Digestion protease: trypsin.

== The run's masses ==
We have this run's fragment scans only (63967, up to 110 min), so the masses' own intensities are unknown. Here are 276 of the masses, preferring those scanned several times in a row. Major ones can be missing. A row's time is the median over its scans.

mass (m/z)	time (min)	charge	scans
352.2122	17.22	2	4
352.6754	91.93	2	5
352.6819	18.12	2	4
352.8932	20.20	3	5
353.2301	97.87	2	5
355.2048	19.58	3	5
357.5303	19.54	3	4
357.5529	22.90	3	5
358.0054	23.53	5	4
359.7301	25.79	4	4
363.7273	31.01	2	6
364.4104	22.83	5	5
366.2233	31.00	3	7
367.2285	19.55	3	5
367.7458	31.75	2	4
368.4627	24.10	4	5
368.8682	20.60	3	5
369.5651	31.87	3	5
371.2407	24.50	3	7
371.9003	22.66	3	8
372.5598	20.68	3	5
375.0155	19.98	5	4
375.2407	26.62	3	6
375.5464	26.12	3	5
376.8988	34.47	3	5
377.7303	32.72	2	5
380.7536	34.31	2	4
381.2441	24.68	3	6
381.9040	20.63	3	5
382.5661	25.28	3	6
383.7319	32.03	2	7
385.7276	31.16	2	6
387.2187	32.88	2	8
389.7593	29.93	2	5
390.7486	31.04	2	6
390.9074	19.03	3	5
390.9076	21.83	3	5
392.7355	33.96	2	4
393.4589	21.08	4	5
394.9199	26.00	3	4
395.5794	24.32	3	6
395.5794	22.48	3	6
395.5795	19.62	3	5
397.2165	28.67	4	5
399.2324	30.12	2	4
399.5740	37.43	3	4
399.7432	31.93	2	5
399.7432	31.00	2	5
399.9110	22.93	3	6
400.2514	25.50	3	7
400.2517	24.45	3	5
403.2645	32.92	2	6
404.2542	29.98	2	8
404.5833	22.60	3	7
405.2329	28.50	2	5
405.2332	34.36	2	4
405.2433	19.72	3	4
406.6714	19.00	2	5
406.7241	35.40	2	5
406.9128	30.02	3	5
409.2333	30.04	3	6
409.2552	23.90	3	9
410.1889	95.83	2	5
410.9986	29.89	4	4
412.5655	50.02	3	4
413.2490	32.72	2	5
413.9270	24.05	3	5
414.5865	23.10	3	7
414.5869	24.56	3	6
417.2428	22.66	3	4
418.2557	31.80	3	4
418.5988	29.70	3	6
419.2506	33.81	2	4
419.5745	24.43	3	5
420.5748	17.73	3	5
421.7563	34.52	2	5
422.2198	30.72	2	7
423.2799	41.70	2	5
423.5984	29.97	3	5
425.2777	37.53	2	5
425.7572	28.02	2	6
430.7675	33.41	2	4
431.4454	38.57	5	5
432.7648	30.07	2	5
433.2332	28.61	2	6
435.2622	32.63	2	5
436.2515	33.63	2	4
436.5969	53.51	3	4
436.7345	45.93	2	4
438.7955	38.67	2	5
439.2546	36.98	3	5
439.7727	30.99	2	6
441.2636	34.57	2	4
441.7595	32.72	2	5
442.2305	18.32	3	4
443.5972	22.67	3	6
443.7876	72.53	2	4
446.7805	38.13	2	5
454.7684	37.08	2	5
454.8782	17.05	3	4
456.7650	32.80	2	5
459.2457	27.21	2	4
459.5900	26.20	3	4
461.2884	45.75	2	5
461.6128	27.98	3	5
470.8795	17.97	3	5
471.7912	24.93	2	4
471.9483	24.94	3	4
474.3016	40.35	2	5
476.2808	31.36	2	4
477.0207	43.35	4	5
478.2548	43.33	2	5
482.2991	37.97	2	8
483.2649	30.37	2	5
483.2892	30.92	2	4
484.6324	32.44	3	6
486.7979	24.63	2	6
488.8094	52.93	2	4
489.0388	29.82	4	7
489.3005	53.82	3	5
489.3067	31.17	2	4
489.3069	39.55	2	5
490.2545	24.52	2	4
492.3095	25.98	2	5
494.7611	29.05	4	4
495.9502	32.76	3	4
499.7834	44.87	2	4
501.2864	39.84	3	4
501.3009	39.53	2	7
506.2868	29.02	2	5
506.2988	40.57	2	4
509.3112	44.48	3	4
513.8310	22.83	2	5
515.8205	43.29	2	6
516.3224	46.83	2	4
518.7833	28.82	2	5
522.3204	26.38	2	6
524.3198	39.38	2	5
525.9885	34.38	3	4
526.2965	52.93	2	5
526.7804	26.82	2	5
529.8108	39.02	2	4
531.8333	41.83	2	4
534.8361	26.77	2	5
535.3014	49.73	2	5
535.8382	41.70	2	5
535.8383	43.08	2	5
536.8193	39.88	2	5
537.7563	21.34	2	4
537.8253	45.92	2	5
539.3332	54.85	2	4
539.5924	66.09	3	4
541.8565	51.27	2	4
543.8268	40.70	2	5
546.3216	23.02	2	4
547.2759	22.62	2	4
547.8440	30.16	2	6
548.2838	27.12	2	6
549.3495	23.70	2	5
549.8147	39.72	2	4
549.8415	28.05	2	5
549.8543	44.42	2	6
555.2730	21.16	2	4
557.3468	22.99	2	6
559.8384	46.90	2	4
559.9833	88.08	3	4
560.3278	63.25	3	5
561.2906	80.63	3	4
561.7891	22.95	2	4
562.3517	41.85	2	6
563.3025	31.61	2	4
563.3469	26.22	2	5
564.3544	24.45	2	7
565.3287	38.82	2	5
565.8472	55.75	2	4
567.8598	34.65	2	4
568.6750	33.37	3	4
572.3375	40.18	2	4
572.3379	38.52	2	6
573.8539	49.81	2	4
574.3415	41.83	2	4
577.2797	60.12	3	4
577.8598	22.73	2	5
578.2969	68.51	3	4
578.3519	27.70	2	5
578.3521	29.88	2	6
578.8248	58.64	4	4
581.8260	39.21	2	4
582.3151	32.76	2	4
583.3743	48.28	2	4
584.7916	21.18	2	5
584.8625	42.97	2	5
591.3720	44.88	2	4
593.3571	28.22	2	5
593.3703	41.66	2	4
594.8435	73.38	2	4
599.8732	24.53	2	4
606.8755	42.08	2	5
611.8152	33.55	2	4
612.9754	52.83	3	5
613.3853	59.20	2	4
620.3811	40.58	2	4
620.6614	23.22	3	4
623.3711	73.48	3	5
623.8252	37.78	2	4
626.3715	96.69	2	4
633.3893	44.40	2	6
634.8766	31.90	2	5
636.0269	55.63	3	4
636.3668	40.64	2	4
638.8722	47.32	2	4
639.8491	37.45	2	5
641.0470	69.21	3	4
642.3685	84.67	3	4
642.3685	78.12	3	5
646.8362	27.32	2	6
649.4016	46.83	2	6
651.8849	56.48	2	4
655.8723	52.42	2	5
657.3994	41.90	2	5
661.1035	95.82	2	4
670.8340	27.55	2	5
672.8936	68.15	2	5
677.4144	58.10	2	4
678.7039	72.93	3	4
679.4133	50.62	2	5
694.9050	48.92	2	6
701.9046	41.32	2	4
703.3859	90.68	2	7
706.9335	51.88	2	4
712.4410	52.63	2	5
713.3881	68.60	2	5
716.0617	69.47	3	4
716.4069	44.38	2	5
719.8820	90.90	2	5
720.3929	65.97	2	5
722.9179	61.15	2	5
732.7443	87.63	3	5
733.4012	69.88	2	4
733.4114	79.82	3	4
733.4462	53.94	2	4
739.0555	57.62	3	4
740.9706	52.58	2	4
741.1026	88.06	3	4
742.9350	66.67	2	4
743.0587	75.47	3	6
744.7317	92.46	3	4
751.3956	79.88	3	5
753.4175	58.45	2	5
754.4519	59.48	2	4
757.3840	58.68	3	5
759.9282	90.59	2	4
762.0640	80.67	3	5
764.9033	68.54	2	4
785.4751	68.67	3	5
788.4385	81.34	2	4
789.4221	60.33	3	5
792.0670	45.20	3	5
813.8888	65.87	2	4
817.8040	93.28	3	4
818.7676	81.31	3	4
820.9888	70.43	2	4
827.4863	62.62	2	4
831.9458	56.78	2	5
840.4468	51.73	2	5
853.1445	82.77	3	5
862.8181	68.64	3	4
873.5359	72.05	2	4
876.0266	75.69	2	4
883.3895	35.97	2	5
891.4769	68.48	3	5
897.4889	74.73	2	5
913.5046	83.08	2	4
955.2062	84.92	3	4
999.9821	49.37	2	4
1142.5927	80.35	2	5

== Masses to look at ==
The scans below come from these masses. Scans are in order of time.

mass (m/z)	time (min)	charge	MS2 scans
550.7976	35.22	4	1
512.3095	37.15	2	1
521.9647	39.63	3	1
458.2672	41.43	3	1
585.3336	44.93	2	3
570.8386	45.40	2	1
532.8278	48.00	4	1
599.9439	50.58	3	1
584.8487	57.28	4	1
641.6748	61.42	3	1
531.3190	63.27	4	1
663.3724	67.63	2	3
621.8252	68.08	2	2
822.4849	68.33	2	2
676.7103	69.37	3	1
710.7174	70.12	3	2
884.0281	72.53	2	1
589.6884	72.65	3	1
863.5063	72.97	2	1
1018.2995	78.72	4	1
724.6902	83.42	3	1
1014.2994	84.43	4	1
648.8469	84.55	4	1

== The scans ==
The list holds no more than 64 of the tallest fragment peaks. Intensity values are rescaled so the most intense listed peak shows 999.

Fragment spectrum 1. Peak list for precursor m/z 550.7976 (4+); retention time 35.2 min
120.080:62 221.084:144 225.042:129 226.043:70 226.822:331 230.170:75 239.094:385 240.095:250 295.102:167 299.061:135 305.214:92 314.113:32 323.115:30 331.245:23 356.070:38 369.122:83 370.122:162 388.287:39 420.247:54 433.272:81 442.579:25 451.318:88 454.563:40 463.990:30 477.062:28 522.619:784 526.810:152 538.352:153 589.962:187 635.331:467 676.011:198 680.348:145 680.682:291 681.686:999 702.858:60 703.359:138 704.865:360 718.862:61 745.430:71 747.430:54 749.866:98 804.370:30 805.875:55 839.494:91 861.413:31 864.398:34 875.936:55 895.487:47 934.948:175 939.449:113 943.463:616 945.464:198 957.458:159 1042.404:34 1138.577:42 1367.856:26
What it could be: {"[TMTpro]-QSDNRNEGRPGFSK[TMTpro]": "80%"}
Fragment assignments:
  120.080 F immonium
  305.214 cleaved tag
  420.247 y5^2+
  433.272 b1
  451.318 y1
  454.563 b9^3+
  522.619 y11^3+
  526.810 y7^2+
  538.352 y2
  635.331 b3
  749.866 b11-NH3^2+
  839.494 y5
  875.936 y13-NH3^2+

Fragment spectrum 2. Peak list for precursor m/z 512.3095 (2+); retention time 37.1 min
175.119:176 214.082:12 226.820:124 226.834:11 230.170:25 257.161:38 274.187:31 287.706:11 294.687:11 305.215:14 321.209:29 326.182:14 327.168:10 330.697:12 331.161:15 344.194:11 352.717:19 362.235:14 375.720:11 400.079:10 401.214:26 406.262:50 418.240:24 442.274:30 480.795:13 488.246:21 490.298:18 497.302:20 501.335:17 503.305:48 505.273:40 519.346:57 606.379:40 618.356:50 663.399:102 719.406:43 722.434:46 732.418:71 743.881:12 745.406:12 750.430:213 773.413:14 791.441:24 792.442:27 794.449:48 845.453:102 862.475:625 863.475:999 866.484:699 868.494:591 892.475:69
What it could be: {"[TMTpro]-TLSGSVR": "99%"}
Fragment assignments:
  175.119 y1
  257.161 y2-NH3
  274.187 y2
  305.215 cleaved tag
  331.161 int. SGSV
  344.194 y3-NH3
  401.214 y4-NH3
  406.262 b1
  418.240 y4
  488.246 y5-NH3
  501.335 b2-H2O
  503.305 p-H2O^2+
  505.273 y5
  519.346 b2
  606.379 b3
  618.356 y6
  663.399 b4
  722.434 a5
  732.418 b5-H2O
  750.430 b5

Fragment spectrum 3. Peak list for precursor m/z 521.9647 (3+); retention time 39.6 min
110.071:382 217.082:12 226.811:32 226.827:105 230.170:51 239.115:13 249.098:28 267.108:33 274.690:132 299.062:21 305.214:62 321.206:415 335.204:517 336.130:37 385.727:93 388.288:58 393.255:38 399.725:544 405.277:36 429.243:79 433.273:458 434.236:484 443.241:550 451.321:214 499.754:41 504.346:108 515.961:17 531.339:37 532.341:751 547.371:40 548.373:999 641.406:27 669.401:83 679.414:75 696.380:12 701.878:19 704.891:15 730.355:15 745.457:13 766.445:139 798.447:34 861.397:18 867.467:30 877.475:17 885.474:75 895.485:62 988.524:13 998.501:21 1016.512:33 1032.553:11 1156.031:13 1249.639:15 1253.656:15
What it could be: {"[TMTpro]-QVHESMPK[TMTpro]": "99%"}
Fragment assignments:
  110.071 H immonium
  217.082 int. ES
  239.115 int. HE-CO
  249.098 int. HE-H2O
  267.108 int. HE
  274.690 y2^2+
  305.214 cleaved tag
  335.204 b3^2+
  399.725 b4^2+
  405.277 a1
  433.273 b1
  434.236 b5-H2O^2+
  443.241 b5^2+
  451.321 y1
  499.754 b6-H2O^2+
  504.346 a2
  515.961 p-H2O^3+
  532.341 b2
  548.373 y2
  641.406 a3
  669.401 b3
  679.414 y3
  766.445 y4
  798.447 b4
  867.467 b5-H2O
  877.475 y5-H2O
  885.474 b5
  895.485 y5
  988.524 a6
  998.501 b6-H2O
  1016.512 b6
  1032.553 y6

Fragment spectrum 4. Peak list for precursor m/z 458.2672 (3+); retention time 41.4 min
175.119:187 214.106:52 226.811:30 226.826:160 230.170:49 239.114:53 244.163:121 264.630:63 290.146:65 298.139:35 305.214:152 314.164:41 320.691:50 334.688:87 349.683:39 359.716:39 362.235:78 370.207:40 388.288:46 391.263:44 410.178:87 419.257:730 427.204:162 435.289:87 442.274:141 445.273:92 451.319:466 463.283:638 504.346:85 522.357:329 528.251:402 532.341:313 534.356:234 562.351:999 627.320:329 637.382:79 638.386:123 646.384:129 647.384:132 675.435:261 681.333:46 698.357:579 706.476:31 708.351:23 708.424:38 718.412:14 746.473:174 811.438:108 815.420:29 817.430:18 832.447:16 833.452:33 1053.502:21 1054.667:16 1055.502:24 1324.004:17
What it could be: {"[TMTpro]-GTVIAVTHDR": "99%"}
Fragment assignments:
  175.119 y1
  214.106 y3^2+
  239.114 int. TH
  264.630 y4^2+
  290.146 y2
  305.214 cleaved tag
  314.164 y5^2+
  349.683 y6^2+
  362.235 b1
  410.178 y3-NH3
  427.204 y3
  435.289 a2
  445.273 b2-H2O
  463.283 b2
  528.251 y4
  534.356 a3
  562.351 b3
  627.320 y5
  675.435 b4
  681.333 y6-NH3
  698.357 y6
  746.473 b5
  811.438 y7

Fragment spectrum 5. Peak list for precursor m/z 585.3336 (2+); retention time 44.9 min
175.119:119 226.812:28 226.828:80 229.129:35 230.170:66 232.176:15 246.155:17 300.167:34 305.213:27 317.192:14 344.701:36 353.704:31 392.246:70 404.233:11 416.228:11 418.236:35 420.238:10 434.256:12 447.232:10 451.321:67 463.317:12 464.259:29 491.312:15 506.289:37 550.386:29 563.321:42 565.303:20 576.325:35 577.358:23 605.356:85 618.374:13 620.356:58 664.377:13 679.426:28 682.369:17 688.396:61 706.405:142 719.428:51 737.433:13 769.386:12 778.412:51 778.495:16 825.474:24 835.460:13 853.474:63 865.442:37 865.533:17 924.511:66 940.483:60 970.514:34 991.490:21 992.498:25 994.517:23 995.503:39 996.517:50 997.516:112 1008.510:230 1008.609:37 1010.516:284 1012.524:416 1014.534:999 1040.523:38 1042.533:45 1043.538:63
What it could be: {"[TMTpro]-SGGVTFAAR": "99%"}
Fragment assignments:
  175.119 y1
  229.129 y2-NH3
  246.155 y2
  300.167 y3-NH3
  305.213 cleaved tag
  317.192 y3
  392.246 b1
  447.232 y4-NH3
  464.259 y4
  506.289 b3
  565.303 y5
  576.325 p-H2O^2+
  577.358 a4
  605.356 b4
  664.377 y6
  688.396 b5-H2O
  706.405 b5
  778.412 y8
  825.474 a6
  835.460 b6-H2O
  853.474 b6
  924.511 b7

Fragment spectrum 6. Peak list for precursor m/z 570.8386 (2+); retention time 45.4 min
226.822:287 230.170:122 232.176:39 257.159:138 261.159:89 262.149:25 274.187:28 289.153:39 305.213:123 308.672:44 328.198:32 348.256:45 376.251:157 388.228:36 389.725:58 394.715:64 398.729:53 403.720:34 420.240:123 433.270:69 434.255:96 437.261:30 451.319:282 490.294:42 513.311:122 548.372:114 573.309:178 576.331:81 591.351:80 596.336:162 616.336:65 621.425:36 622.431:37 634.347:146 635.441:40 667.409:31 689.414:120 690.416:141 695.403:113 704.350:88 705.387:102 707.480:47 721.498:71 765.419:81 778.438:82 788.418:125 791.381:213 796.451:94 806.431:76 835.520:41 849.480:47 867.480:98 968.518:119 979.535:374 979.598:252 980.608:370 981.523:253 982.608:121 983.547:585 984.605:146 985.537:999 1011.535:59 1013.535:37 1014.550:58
What it could be: {"[TMTpro]-AGYVTAVR": "90%"}
Fragment assignments:
  257.159 y2-NH3
  274.187 y2
  305.213 cleaved tag
  328.198 y3-NH3
  348.256 a1
  376.251 b1
  433.270 b2
  596.336 b3
  667.409 a4
  695.403 b4
  765.419 y7
  778.438 b5-H2O
  796.451 b5
  849.480 b6-H2O
  867.480 b6
Probable second peptide in the scan: [TMTpro]-AGGGSATLSMGQAAAR, charge 3, m/z 570.64; its peaks: y4 388.228, b3 490.294, y6 573.309, b5 634.347, y7 704.350, b6 705.387, y8 791.381, b7 806.431

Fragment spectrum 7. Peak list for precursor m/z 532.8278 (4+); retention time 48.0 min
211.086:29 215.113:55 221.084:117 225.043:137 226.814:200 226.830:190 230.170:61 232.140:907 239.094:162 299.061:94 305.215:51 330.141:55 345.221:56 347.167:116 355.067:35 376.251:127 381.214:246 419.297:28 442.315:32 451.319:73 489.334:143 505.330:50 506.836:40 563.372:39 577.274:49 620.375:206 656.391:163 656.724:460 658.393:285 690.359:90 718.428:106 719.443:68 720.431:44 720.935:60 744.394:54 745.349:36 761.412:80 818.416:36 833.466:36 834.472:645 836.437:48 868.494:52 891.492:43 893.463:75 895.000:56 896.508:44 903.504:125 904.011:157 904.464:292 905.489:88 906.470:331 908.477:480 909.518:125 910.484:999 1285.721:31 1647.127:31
What it could be: {"[TMTpro]-RGQDLELEK[TMTpro]K[TMTpro]": "85%"}
Fragment assignments:
  305.215 cleaved tag
  381.214 b4^2+
  442.315 y2^2+
  451.319 y1
  506.836 y3^2+
  563.372 y4^2+
  744.394 b4-NH3
  761.412 b4

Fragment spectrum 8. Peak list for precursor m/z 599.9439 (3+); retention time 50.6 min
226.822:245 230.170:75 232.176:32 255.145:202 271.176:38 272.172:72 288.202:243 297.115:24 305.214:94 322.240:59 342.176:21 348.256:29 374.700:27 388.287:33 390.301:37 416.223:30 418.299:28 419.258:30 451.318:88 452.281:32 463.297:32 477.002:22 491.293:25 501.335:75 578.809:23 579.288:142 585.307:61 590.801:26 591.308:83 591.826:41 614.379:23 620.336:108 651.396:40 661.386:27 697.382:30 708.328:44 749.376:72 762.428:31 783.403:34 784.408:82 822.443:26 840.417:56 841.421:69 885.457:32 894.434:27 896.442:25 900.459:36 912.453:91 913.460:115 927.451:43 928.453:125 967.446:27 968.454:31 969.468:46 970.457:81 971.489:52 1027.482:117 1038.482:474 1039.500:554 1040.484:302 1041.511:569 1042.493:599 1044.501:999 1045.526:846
What it could be: no confident match
A peptide near this m/z would explain some peaks: [TMTpro]-WEYGSPR, charge 2, m/z 599.81; its peaks: y2 272.172, y4 416.223, y5 579.288, b2 620.336, y6 708.328, b3 783.403, b4 840.417, b5 927.451

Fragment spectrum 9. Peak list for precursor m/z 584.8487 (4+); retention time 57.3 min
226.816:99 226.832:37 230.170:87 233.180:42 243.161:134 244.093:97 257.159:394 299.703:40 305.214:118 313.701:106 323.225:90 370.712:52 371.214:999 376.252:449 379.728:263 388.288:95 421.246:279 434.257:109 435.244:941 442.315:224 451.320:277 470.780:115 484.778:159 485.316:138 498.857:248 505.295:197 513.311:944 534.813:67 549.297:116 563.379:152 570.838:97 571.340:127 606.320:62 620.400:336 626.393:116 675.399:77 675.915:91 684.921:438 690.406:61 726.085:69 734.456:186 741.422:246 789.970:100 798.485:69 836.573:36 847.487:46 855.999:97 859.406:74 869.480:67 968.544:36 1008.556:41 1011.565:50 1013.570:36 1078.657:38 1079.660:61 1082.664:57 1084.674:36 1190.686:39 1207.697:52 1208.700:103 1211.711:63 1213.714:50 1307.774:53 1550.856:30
What it could be: {"[TMTpro]-AHIDQVENELK[TMTpro]K[TMTpro]": "99%"}
Fragment assignments:
  244.093 int. DQ
  257.159 b2^2+
  305.214 cleaved tag
  313.701 b3^2+
  371.214 b4^2+
  376.252 b1
  435.244 b5^2+
  442.315 y2^2+
  451.320 y1
  484.778 b6^2+
  485.316 a2
  498.857 y3^2+
  513.311 b2
  549.297 b7^2+
  563.379 y4^2+
  606.320 b8^2+
  620.400 y5^2+
  626.393 b3
  675.915 y6-H2O^2+
  684.921 y6^2+
  734.456 y7^2+
  741.422 b4
  789.970 y8-NH3^2+
  798.485 y8^2+
  847.487 y9-NH3^2+
  855.999 y9^2+
  869.480 b5
  968.544 b6

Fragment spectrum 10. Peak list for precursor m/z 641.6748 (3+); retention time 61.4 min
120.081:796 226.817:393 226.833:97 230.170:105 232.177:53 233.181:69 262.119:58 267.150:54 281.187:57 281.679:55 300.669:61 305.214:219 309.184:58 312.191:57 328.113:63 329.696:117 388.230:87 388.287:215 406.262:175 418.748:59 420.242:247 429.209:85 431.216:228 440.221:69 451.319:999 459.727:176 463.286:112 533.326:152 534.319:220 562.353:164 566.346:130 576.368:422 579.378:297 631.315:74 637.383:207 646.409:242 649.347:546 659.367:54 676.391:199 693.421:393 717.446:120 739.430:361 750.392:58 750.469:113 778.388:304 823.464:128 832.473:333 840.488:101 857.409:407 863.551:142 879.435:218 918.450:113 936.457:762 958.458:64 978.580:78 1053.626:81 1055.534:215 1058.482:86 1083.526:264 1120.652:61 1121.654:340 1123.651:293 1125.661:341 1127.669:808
What it could be: {"[TMTpro]-TQDETGFFNQK[TMTpro]": "99%"}
Fragment assignments:
  120.081 F immonium
  262.119 int. FN
  281.679 y2-NH3^2+
  305.214 cleaved tag
  406.262 b1
  451.319 y1
  534.319 b2
  562.353 y2-NH3
  579.378 y2
  649.347 b3
  676.391 y3-NH3
  693.421 y3
  750.392 a4
  778.388 b4
  823.464 y4-NH3
  840.488 y4
  879.435 b5
  918.450 b6-H2O
  936.457 b6
  1055.534 a7
  1083.526 b7

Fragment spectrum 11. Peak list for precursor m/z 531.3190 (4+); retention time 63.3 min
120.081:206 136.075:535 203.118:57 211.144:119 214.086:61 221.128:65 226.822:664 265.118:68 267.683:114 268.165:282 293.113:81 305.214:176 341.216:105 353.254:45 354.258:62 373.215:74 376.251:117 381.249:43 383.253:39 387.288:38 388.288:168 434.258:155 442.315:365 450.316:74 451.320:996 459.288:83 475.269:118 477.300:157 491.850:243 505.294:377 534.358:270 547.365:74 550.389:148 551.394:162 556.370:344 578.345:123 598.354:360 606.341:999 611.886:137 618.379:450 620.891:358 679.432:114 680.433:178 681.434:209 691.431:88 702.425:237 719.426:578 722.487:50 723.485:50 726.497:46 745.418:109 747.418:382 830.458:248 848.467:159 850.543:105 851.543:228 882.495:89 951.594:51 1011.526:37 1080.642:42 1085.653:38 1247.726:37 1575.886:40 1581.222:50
What it could be: {"[TMTpro]-ATEIYEEVK[TMTpro]K[TMTpro]": "99%"}
Fragment assignments:
  136.075 Y immonium
  265.118 int. YE-CO
  293.113 int. YE
  305.214 cleaved tag
  376.251 b1
  442.315 y2^2+
  451.320 y1
  459.288 b2-H2O
  477.300 b2
  491.850 y3^2+
  547.365 y4-H2O^2+
  556.370 y4^2+
  578.345 a3
  606.341 b3
  611.886 y5-H2O^2+
  620.891 y5^2+
  691.431 a4
  702.425 y6^2+
  719.426 b4
  882.495 b5
  1011.526 b6

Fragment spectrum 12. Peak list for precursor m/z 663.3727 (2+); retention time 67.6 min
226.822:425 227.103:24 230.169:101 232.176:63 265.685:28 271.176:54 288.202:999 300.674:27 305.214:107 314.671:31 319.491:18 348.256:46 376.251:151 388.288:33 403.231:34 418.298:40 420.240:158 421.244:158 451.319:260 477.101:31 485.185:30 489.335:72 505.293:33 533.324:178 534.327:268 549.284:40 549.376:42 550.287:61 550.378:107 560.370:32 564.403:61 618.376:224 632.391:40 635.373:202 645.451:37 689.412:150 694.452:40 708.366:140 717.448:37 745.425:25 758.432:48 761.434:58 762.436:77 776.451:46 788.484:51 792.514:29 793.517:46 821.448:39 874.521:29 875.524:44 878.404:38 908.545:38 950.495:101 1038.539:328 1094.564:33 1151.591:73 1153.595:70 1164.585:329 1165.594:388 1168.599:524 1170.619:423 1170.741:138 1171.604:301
What it could be: {"[TMTpro]-AIEASFDIR": "99%"}
Fragment assignments:
  271.176 y2-NH3
  288.202 y2
  305.214 cleaved tag
  348.256 a1
  376.251 b1
  403.231 y3
  489.335 b2
  618.376 b3
  689.412 b4
  708.366 y6
  758.432 b5-H2O
  776.451 b5
  950.495 y8
  1038.539 b7

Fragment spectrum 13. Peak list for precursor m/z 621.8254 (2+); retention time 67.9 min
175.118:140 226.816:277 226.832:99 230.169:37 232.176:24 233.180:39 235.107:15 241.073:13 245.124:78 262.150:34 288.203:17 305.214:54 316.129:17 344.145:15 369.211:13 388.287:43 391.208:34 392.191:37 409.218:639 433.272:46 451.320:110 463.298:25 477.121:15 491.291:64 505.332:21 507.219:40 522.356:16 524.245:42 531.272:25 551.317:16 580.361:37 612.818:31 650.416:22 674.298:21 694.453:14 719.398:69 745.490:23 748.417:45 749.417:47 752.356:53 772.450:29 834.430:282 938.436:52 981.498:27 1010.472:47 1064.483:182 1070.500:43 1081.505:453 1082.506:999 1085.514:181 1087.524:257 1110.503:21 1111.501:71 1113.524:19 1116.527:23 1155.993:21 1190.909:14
What it could be: not identified

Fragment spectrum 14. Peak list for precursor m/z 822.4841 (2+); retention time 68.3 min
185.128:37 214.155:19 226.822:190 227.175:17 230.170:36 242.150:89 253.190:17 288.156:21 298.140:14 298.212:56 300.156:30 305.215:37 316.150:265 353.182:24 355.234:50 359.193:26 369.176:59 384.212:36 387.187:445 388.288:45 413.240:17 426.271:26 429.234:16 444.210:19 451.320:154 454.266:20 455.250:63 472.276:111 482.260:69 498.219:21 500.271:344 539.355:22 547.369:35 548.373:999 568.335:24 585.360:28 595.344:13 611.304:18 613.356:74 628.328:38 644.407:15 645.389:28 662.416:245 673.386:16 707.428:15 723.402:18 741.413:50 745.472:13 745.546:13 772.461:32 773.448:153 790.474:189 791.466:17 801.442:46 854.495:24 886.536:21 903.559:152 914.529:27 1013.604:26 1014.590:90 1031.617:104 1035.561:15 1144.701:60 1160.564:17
What it could be: {"SDIALIQIQNPK[TMTpro]": "99%"}
Fragment assignments:
  185.128 int. IA
  214.155 int. IQ-CO
  227.175 int. LI
  242.150 int. IQ
  288.156 a3
  298.140 b3-H2O
  298.212 int. IAL
  300.156 int. DIA
  305.215 cleaved tag
  316.150 b3
  355.234 int. LIQ
  359.193 a4
  369.176 b4-H2O
  387.187 b4
  413.240 int. DIAL
  426.271 int. ALIQ
  451.320 y1
  472.276 a5
  482.260 b5-H2O
  500.271 b5
  548.373 y2
  585.360 a6
  595.344 b6-H2O
  613.356 b6
  644.407 y3-H2O
  645.389 y3-NH3
  662.416 y3
  723.402 b7-H2O
  741.413 b7
  772.461 y4-H2O
  773.448 y4-NH3
  790.474 y4
  854.495 b8
  886.536 y5-NH3
  903.559 y5
  1014.590 y6-NH3
  1031.617 y6
  1144.701 y7

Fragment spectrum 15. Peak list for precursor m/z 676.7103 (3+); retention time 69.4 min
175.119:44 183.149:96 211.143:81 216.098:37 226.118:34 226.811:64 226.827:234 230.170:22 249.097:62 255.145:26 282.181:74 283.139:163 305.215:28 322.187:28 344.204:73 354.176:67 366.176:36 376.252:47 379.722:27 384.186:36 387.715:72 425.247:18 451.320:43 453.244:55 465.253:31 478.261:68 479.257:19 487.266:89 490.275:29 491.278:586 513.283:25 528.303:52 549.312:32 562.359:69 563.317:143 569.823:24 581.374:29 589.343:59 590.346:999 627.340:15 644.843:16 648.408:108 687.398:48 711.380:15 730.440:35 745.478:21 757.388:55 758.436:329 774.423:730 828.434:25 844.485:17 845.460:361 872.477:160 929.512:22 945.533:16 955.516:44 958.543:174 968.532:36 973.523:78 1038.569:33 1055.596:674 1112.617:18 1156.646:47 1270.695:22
What it could be: {"[TMTpro]-ADVPANTPLAPQQVFR": "99%"}
Fragment assignments:
  175.119 y1
  183.149 int. PL-CO
  211.143 int. PL
  216.098 int. NT
  226.118 int. PQ
  282.181 int. PLA
  283.139 int. PAN
  305.215 cleaved tag
  322.187 y2
  354.176 int. PQQ
  376.252 b1
  384.186 int. PANT
  387.715 y6^2+
  453.244 int. PQQV
  491.278 b2
  513.283 y14^3+
  528.303 y9^2+
  549.312 y4
  569.823 y10-H2O^2+
  590.346 b3
  627.340 y11-NH3^2+
  687.398 b4
  711.380 y13-NH3^2+
  730.440 a5
  758.436 b5
  774.423 y6
  828.434 y7-NH3
  844.485 a6
  845.460 y7
  872.477 b6
  945.533 a7
  955.516 b7-H2O
  958.543 y8
  973.523 b7
  1038.569 y9-NH3
  1055.596 y9
  1156.646 y10
  1270.695 y11

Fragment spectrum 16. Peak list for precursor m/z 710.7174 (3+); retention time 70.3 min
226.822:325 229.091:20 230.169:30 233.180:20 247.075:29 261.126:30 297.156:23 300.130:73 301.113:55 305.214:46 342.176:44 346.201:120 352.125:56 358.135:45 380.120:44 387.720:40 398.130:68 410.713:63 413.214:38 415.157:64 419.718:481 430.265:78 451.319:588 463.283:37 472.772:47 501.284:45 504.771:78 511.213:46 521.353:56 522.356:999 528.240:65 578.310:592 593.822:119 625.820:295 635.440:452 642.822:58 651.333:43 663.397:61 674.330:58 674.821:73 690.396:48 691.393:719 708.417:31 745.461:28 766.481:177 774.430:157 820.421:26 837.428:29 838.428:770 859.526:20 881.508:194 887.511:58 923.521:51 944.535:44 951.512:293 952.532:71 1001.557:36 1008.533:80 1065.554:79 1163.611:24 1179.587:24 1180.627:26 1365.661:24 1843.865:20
What it could be: {"[TMTpro]-GTDIMLGGN[Deamidated]AEMLAK[TMTpro]": "85%"}
Fragment assignments:
  301.113 int. GGN[Deamidated]A
  305.214 cleaved tag
  451.319 y1
  463.283 b2
  522.356 y2
  578.310 b3
  635.440 y3
  663.397 a4
  691.393 b4
  766.481 y4

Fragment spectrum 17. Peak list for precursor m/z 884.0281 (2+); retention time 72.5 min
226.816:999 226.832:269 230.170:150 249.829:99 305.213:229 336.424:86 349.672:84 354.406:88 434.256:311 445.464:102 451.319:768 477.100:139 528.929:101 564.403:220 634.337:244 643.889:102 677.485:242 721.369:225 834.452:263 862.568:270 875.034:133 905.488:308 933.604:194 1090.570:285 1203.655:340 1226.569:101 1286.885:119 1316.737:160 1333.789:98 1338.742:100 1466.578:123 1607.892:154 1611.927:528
What it could be: {"[TMTpro]-EAESIAGQLIK[TMTpro]": "80%", "[TMTpro]-EAESIAGQLLK[TMTpro]": "15%"}
Fragment assignments (top candidate):
  305.213 cleaved tag
  434.256 b1
  451.319 y1
  564.403 y2
  634.337 b3
  677.485 y3
  721.369 b4
  834.452 b5
  862.568 y5
  905.488 b6
  933.604 y6
  1090.570 b8
  1203.655 b9
  1316.737 b10
  1333.789 y10

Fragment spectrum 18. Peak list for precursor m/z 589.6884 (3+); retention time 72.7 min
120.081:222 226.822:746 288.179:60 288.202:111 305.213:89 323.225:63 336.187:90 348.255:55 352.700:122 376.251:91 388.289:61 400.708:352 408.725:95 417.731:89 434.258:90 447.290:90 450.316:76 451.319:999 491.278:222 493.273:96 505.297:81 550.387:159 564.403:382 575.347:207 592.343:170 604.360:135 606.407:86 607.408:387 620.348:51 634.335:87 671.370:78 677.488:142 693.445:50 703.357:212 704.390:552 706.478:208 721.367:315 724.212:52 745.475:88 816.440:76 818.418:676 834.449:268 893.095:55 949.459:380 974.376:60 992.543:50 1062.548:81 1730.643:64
What it could be: {"[TMTpro]-EAESIAGQLIK[TMTpro]": "80%", "[TMTpro]-EAESIAGQLLK[TMTpro]": "15%"}
Fragment assignments (top candidate):
  305.213 cleaved tag
  434.258 b1
  451.319 y1
  505.297 b2
  564.403 y2
  634.335 b3
  677.488 y3
  703.357 b4-H2O
  721.367 b4
  816.440 b5-H2O
  834.449 b5
Probable second peptide in the scan: [TMTpro]-DAPTEMLVGVK[TMTpro], charge 3, m/z 590.01; its peaks: b2 491.278, y2 550.387, y3 607.408, y4 706.478, b5 818.418, b6 949.459, b7 1062.548

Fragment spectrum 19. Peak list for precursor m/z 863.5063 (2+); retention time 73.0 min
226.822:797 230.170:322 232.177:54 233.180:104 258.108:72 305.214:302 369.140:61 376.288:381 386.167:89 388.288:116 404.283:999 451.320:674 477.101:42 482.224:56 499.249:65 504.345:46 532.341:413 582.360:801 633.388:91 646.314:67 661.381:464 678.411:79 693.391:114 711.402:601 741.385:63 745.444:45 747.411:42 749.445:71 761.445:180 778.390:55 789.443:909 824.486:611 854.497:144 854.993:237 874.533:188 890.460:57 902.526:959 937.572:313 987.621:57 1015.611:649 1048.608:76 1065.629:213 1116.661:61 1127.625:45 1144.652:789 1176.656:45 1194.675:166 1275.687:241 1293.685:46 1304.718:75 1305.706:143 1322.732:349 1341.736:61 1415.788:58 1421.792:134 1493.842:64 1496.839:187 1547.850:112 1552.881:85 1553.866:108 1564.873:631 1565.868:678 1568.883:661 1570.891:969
What it could be: {"[TMTpro]-VQEQLLEMK[TMTpro]": "99%"}
Fragment assignments:
  258.108 int. QE
  305.214 cleaved tag
  376.288 a1
  386.167 int. QEQ
  404.283 b1
  451.320 y1
  499.249 int. QEQL
  504.345 a2
  532.341 b2
  582.360 y2
  633.388 a3
  661.381 b3
  693.391 y3-H2O
  711.402 y3
  761.445 a4
  789.443 b4
  824.486 y4
  854.497 p-H2O^2+
  854.993 p-NH3^2+
  874.533 a5
  902.526 b5
  937.572 y5
  987.621 a6
  1015.611 b6
  1048.608 y6-NH3
  1065.629 y6
  1116.661 a7
  1127.625 b7-NH3
  1144.652 b7
  1176.656 y7-H2O
  1194.675 y7
  1275.687 b8
  1304.718 y8-H2O
  1305.706 y8-NH3
  1322.732 y8

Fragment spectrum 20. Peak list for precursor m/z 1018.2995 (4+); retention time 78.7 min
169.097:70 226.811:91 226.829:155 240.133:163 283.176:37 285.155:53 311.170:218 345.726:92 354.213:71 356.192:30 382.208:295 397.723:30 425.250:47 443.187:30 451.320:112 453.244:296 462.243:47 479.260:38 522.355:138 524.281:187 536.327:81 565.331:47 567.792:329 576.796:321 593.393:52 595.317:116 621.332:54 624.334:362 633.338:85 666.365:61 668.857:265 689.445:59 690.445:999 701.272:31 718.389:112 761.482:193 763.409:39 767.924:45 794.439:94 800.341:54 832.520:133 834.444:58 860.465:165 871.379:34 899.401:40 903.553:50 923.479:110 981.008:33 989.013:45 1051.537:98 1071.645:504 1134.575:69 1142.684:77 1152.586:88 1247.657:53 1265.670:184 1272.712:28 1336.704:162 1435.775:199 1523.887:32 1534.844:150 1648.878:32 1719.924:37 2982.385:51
What it could be: {"[TMTpro]-M[Oxidation]ITGAEQTIAVVNAQEEEVAAAPAAAAAPAAAAPAAK[TMTpro]": "99%"}
Fragment assignments:
  169.097 int. AP
  240.133 int. AAP
  285.155 int. VNA
  311.170 int. AAAP
  345.726 y4^2+
  382.208 int. PAAAA
  443.187 int. NAQE
  451.320 y1
  453.244 int. PAAAAA
  479.260 int. PAAAAP
  522.355 y2
  536.327 y9^2+
  565.331 b2
  593.393 y3
  690.445 y4
  761.482 y5
  794.439 b5
  832.520 y6
  903.553 y7
  923.479 b6
  1051.537 b7
  1071.645 y9
  1134.575 b8-H2O
  1142.684 y10
  1152.586 b8
  1247.657 b9-H2O
  1265.670 b9
  1272.712 b10-CH4SO
  1336.704 b10
  1435.775 b11
  1523.887 y15
  1534.844 b12
  1648.878 b13
  1719.924 b14

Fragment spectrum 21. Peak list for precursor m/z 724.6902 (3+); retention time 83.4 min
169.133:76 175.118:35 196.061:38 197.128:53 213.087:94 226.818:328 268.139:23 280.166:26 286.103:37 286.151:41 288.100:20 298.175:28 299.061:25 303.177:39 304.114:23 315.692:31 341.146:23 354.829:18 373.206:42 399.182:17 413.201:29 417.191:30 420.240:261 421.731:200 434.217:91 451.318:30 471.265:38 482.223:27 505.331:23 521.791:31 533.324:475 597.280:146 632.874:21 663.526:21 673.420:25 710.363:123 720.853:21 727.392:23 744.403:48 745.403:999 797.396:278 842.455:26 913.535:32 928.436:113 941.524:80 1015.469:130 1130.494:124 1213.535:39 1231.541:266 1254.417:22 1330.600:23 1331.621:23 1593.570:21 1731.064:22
What it could be: {"[TMTpro]-DIPDPVTDSMSLYMGAR": "99%"}
Fragment assignments:
  169.133 int. PV-CO
  175.118 y1
  197.128 int. PV
  213.087 int. PD
  280.166 int. PVT-H2O
  286.103 int. TDS-H2O
  286.151 y3-NH3
  298.175 int. PVT
  303.177 y3
  304.114 int. TDS
  413.201 int. DPVT
  417.191 y4-NH3
  420.240 b1
  434.217 y4
  505.331 a2
  533.324 b2
  597.280 y5
  710.363 y6
  727.392 b4-H2O
  745.403 b4
  797.396 y7
  842.455 b5
  913.535 a6
  928.436 y8
  941.524 b6
  1015.469 y9
  1130.494 y10
  1213.535 y11-H2O
  1231.541 y11
  1330.600 y12

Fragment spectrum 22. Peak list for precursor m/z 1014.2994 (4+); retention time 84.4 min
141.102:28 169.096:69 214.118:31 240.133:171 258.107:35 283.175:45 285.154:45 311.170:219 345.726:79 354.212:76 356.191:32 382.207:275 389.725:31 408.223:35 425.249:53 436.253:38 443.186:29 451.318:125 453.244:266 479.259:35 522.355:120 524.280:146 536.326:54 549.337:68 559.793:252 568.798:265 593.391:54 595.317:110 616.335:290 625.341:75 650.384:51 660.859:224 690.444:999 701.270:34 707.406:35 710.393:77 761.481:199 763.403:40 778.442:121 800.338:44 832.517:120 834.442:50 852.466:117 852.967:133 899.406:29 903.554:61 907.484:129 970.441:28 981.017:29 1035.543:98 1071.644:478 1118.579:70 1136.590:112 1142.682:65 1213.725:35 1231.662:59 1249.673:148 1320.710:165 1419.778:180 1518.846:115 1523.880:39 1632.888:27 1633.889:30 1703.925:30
Against scan 20, the neutral mass is about 16.00 Da lighter. Shared peaks include scan 20's y4^2+, y5, y6, y7, y9, y9^2+, y10 and y15. Moved by the same mass: that scan's b2 to 549.337, b5 to 778.442, b6 to 907.484, b7 to 1035.543, b8 to 1136.590.
What it could be: {"[TMTpro]-MITGAEQTIAVVNAQEEEVAAAPAAAAAPAAAAPAAK[TMTpro]": "99%"}
Fragment assignments:
  141.102 int. AP-CO
  169.096 int. AP
  214.118 int. VN
  240.133 int. AAP
  258.107 int. EQ
  285.154 int. VNA
  311.170 int. AAAP
  345.726 y4^2+
  382.207 int. PAAAA
  436.253 b1
  443.186 int. NAQE
  451.318 y1
  453.244 int. PAAAAA
  479.259 int. PAAAAP
  522.355 y2
  536.326 y9^2+
  549.337 b2
  593.391 y3
  650.384 b3
  690.444 y4
  707.406 b4
  761.481 y5
  778.442 b5
  832.517 y6
  903.554 y7
  907.484 b6
  1035.543 b7
  1071.644 y9
  1118.579 b8-H2O
  1136.590 b8
  1142.682 y10
  1213.725 y11
  1231.662 b9-H2O
  1249.673 b9
  1320.710 b10
  1419.778 b11
  1518.846 b12
  1523.880 y15
  1632.888 b13
  1633.889 b13 iso1
  1703.925 b14

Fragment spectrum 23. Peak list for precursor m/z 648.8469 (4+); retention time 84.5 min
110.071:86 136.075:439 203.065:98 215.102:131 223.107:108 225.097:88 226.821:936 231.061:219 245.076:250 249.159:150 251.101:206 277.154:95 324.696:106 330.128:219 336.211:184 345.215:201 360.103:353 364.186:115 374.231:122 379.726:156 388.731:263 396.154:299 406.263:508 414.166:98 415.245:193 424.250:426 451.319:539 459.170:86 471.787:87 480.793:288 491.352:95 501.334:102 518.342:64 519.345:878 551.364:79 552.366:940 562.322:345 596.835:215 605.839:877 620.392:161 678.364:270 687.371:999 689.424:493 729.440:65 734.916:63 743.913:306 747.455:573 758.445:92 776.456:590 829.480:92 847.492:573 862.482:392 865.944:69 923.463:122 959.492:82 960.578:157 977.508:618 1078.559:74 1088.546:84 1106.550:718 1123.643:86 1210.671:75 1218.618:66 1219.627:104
What it could be: {"[TMTpro]-TIEVDDELYSYIASHTK[TMTpro]": "99%"}
Fragment assignments:
  110.071 H immonium
  136.075 Y immonium
  203.065 int. DD-CO
  215.102 int. VD
  223.107 int. YS-CO
  225.097 int. SH
  231.061 int. DD
  245.076 int. DE
  249.159 int. LY-CO
  251.101 int. YS
  277.154 int. LY
  330.128 int. VDD
  336.211 y3-H2O^2+
  345.215 y3^2+
  360.103 int. DDE
  364.186 int. LYS
  379.726 y4-H2O^2+
  388.731 y4^2+
  396.154 int. YSY-H2O
  406.263 b1
  414.166 int. YSY
  415.245 y5-H2O^2+
  424.250 y5^2+
  451.319 y1
  459.170 int. EVDD
  471.787 y6-H2O^2+
  480.793 y6^2+
  491.352 a2
  501.334 b2-H2O
  519.345 b2
  552.366 y2
  562.322 y7^2+
  596.835 y8-H2O^2+
  605.839 y8^2+
  620.392 a3
  678.364 y9-H2O^2+
  687.371 y9^2+
  689.424 y3
  729.440 b4-H2O
  743.913 y10^2+
  747.455 b4
  758.445 y4-H2O
  776.456 y4
  829.480 y5-H2O
  847.492 y5
  862.482 b5
  865.944 y12^2+
  923.463 y13^2+
  959.492 b6-H2O
  960.578 y6
  977.508 b6
  1078.559 a7
  1088.546 b7-H2O
  1106.550 b7
  1123.643 y7
  1210.671 y8
  1219.627 b8

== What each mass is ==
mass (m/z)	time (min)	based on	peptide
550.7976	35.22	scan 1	[TMTpro]-QSDNRNEGRPGFSK[TMTpro] (uncertain)
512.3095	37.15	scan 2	[TMTpro]-TLSGSVR
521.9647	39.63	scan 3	[TMTpro]-QVHESMPK[TMTpro]
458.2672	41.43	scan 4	[TMTpro]-GTVIAVTHDR
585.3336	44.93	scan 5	[TMTpro]-SGGVTFAAR
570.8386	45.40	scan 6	[TMTpro]-AGYVTAVR
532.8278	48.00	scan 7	[TMTpro]-RGQDLELEK[TMTpro]K[TMTpro]
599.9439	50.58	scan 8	unlabelled
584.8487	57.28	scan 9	[TMTpro]-AHIDQVENELK[TMTpro]K[TMTpro]
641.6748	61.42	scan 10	[TMTpro]-TQDETGFFNQK[TMTpro]
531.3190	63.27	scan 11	[TMTpro]-ATEIYEEVK[TMTpro]K[TMTpro]
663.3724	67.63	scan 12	[TMTpro]-AIEASFDIR
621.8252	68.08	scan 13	unlabelled
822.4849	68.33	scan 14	SDIALIQIQNPK[TMTpro]
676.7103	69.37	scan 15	[TMTpro]-ADVPANTPLAPQQVFR
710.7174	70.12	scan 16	[TMTpro]-GTDIMLGGN[Deamidated]AEMLAK[TMTpro]
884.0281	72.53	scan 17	[TMTpro]-EAESIAGQLIK[TMTpro] (I or L uncertain)
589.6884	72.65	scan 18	[TMTpro]-EAESIAGQLIK[TMTpro] (I or L uncertain)
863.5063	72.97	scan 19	[TMTpro]-VQEQLLEMK[TMTpro]
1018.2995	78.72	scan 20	[TMTpro]-M[Oxidation]ITGAEQTIAVVNAQEEEVAAAPAAAAAPAAAAPAAK[TMTpro]
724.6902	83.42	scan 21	[TMTpro]-DIPDPVTDSMSLYMGAR
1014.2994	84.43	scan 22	[TMTpro]-MITGAEQTIAVVNAQEEEVAAAPAAAAAPAAAAPAAK[TMTpro]
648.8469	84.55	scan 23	[TMTpro]-TIEVDDELYSYIASHTK[TMTpro]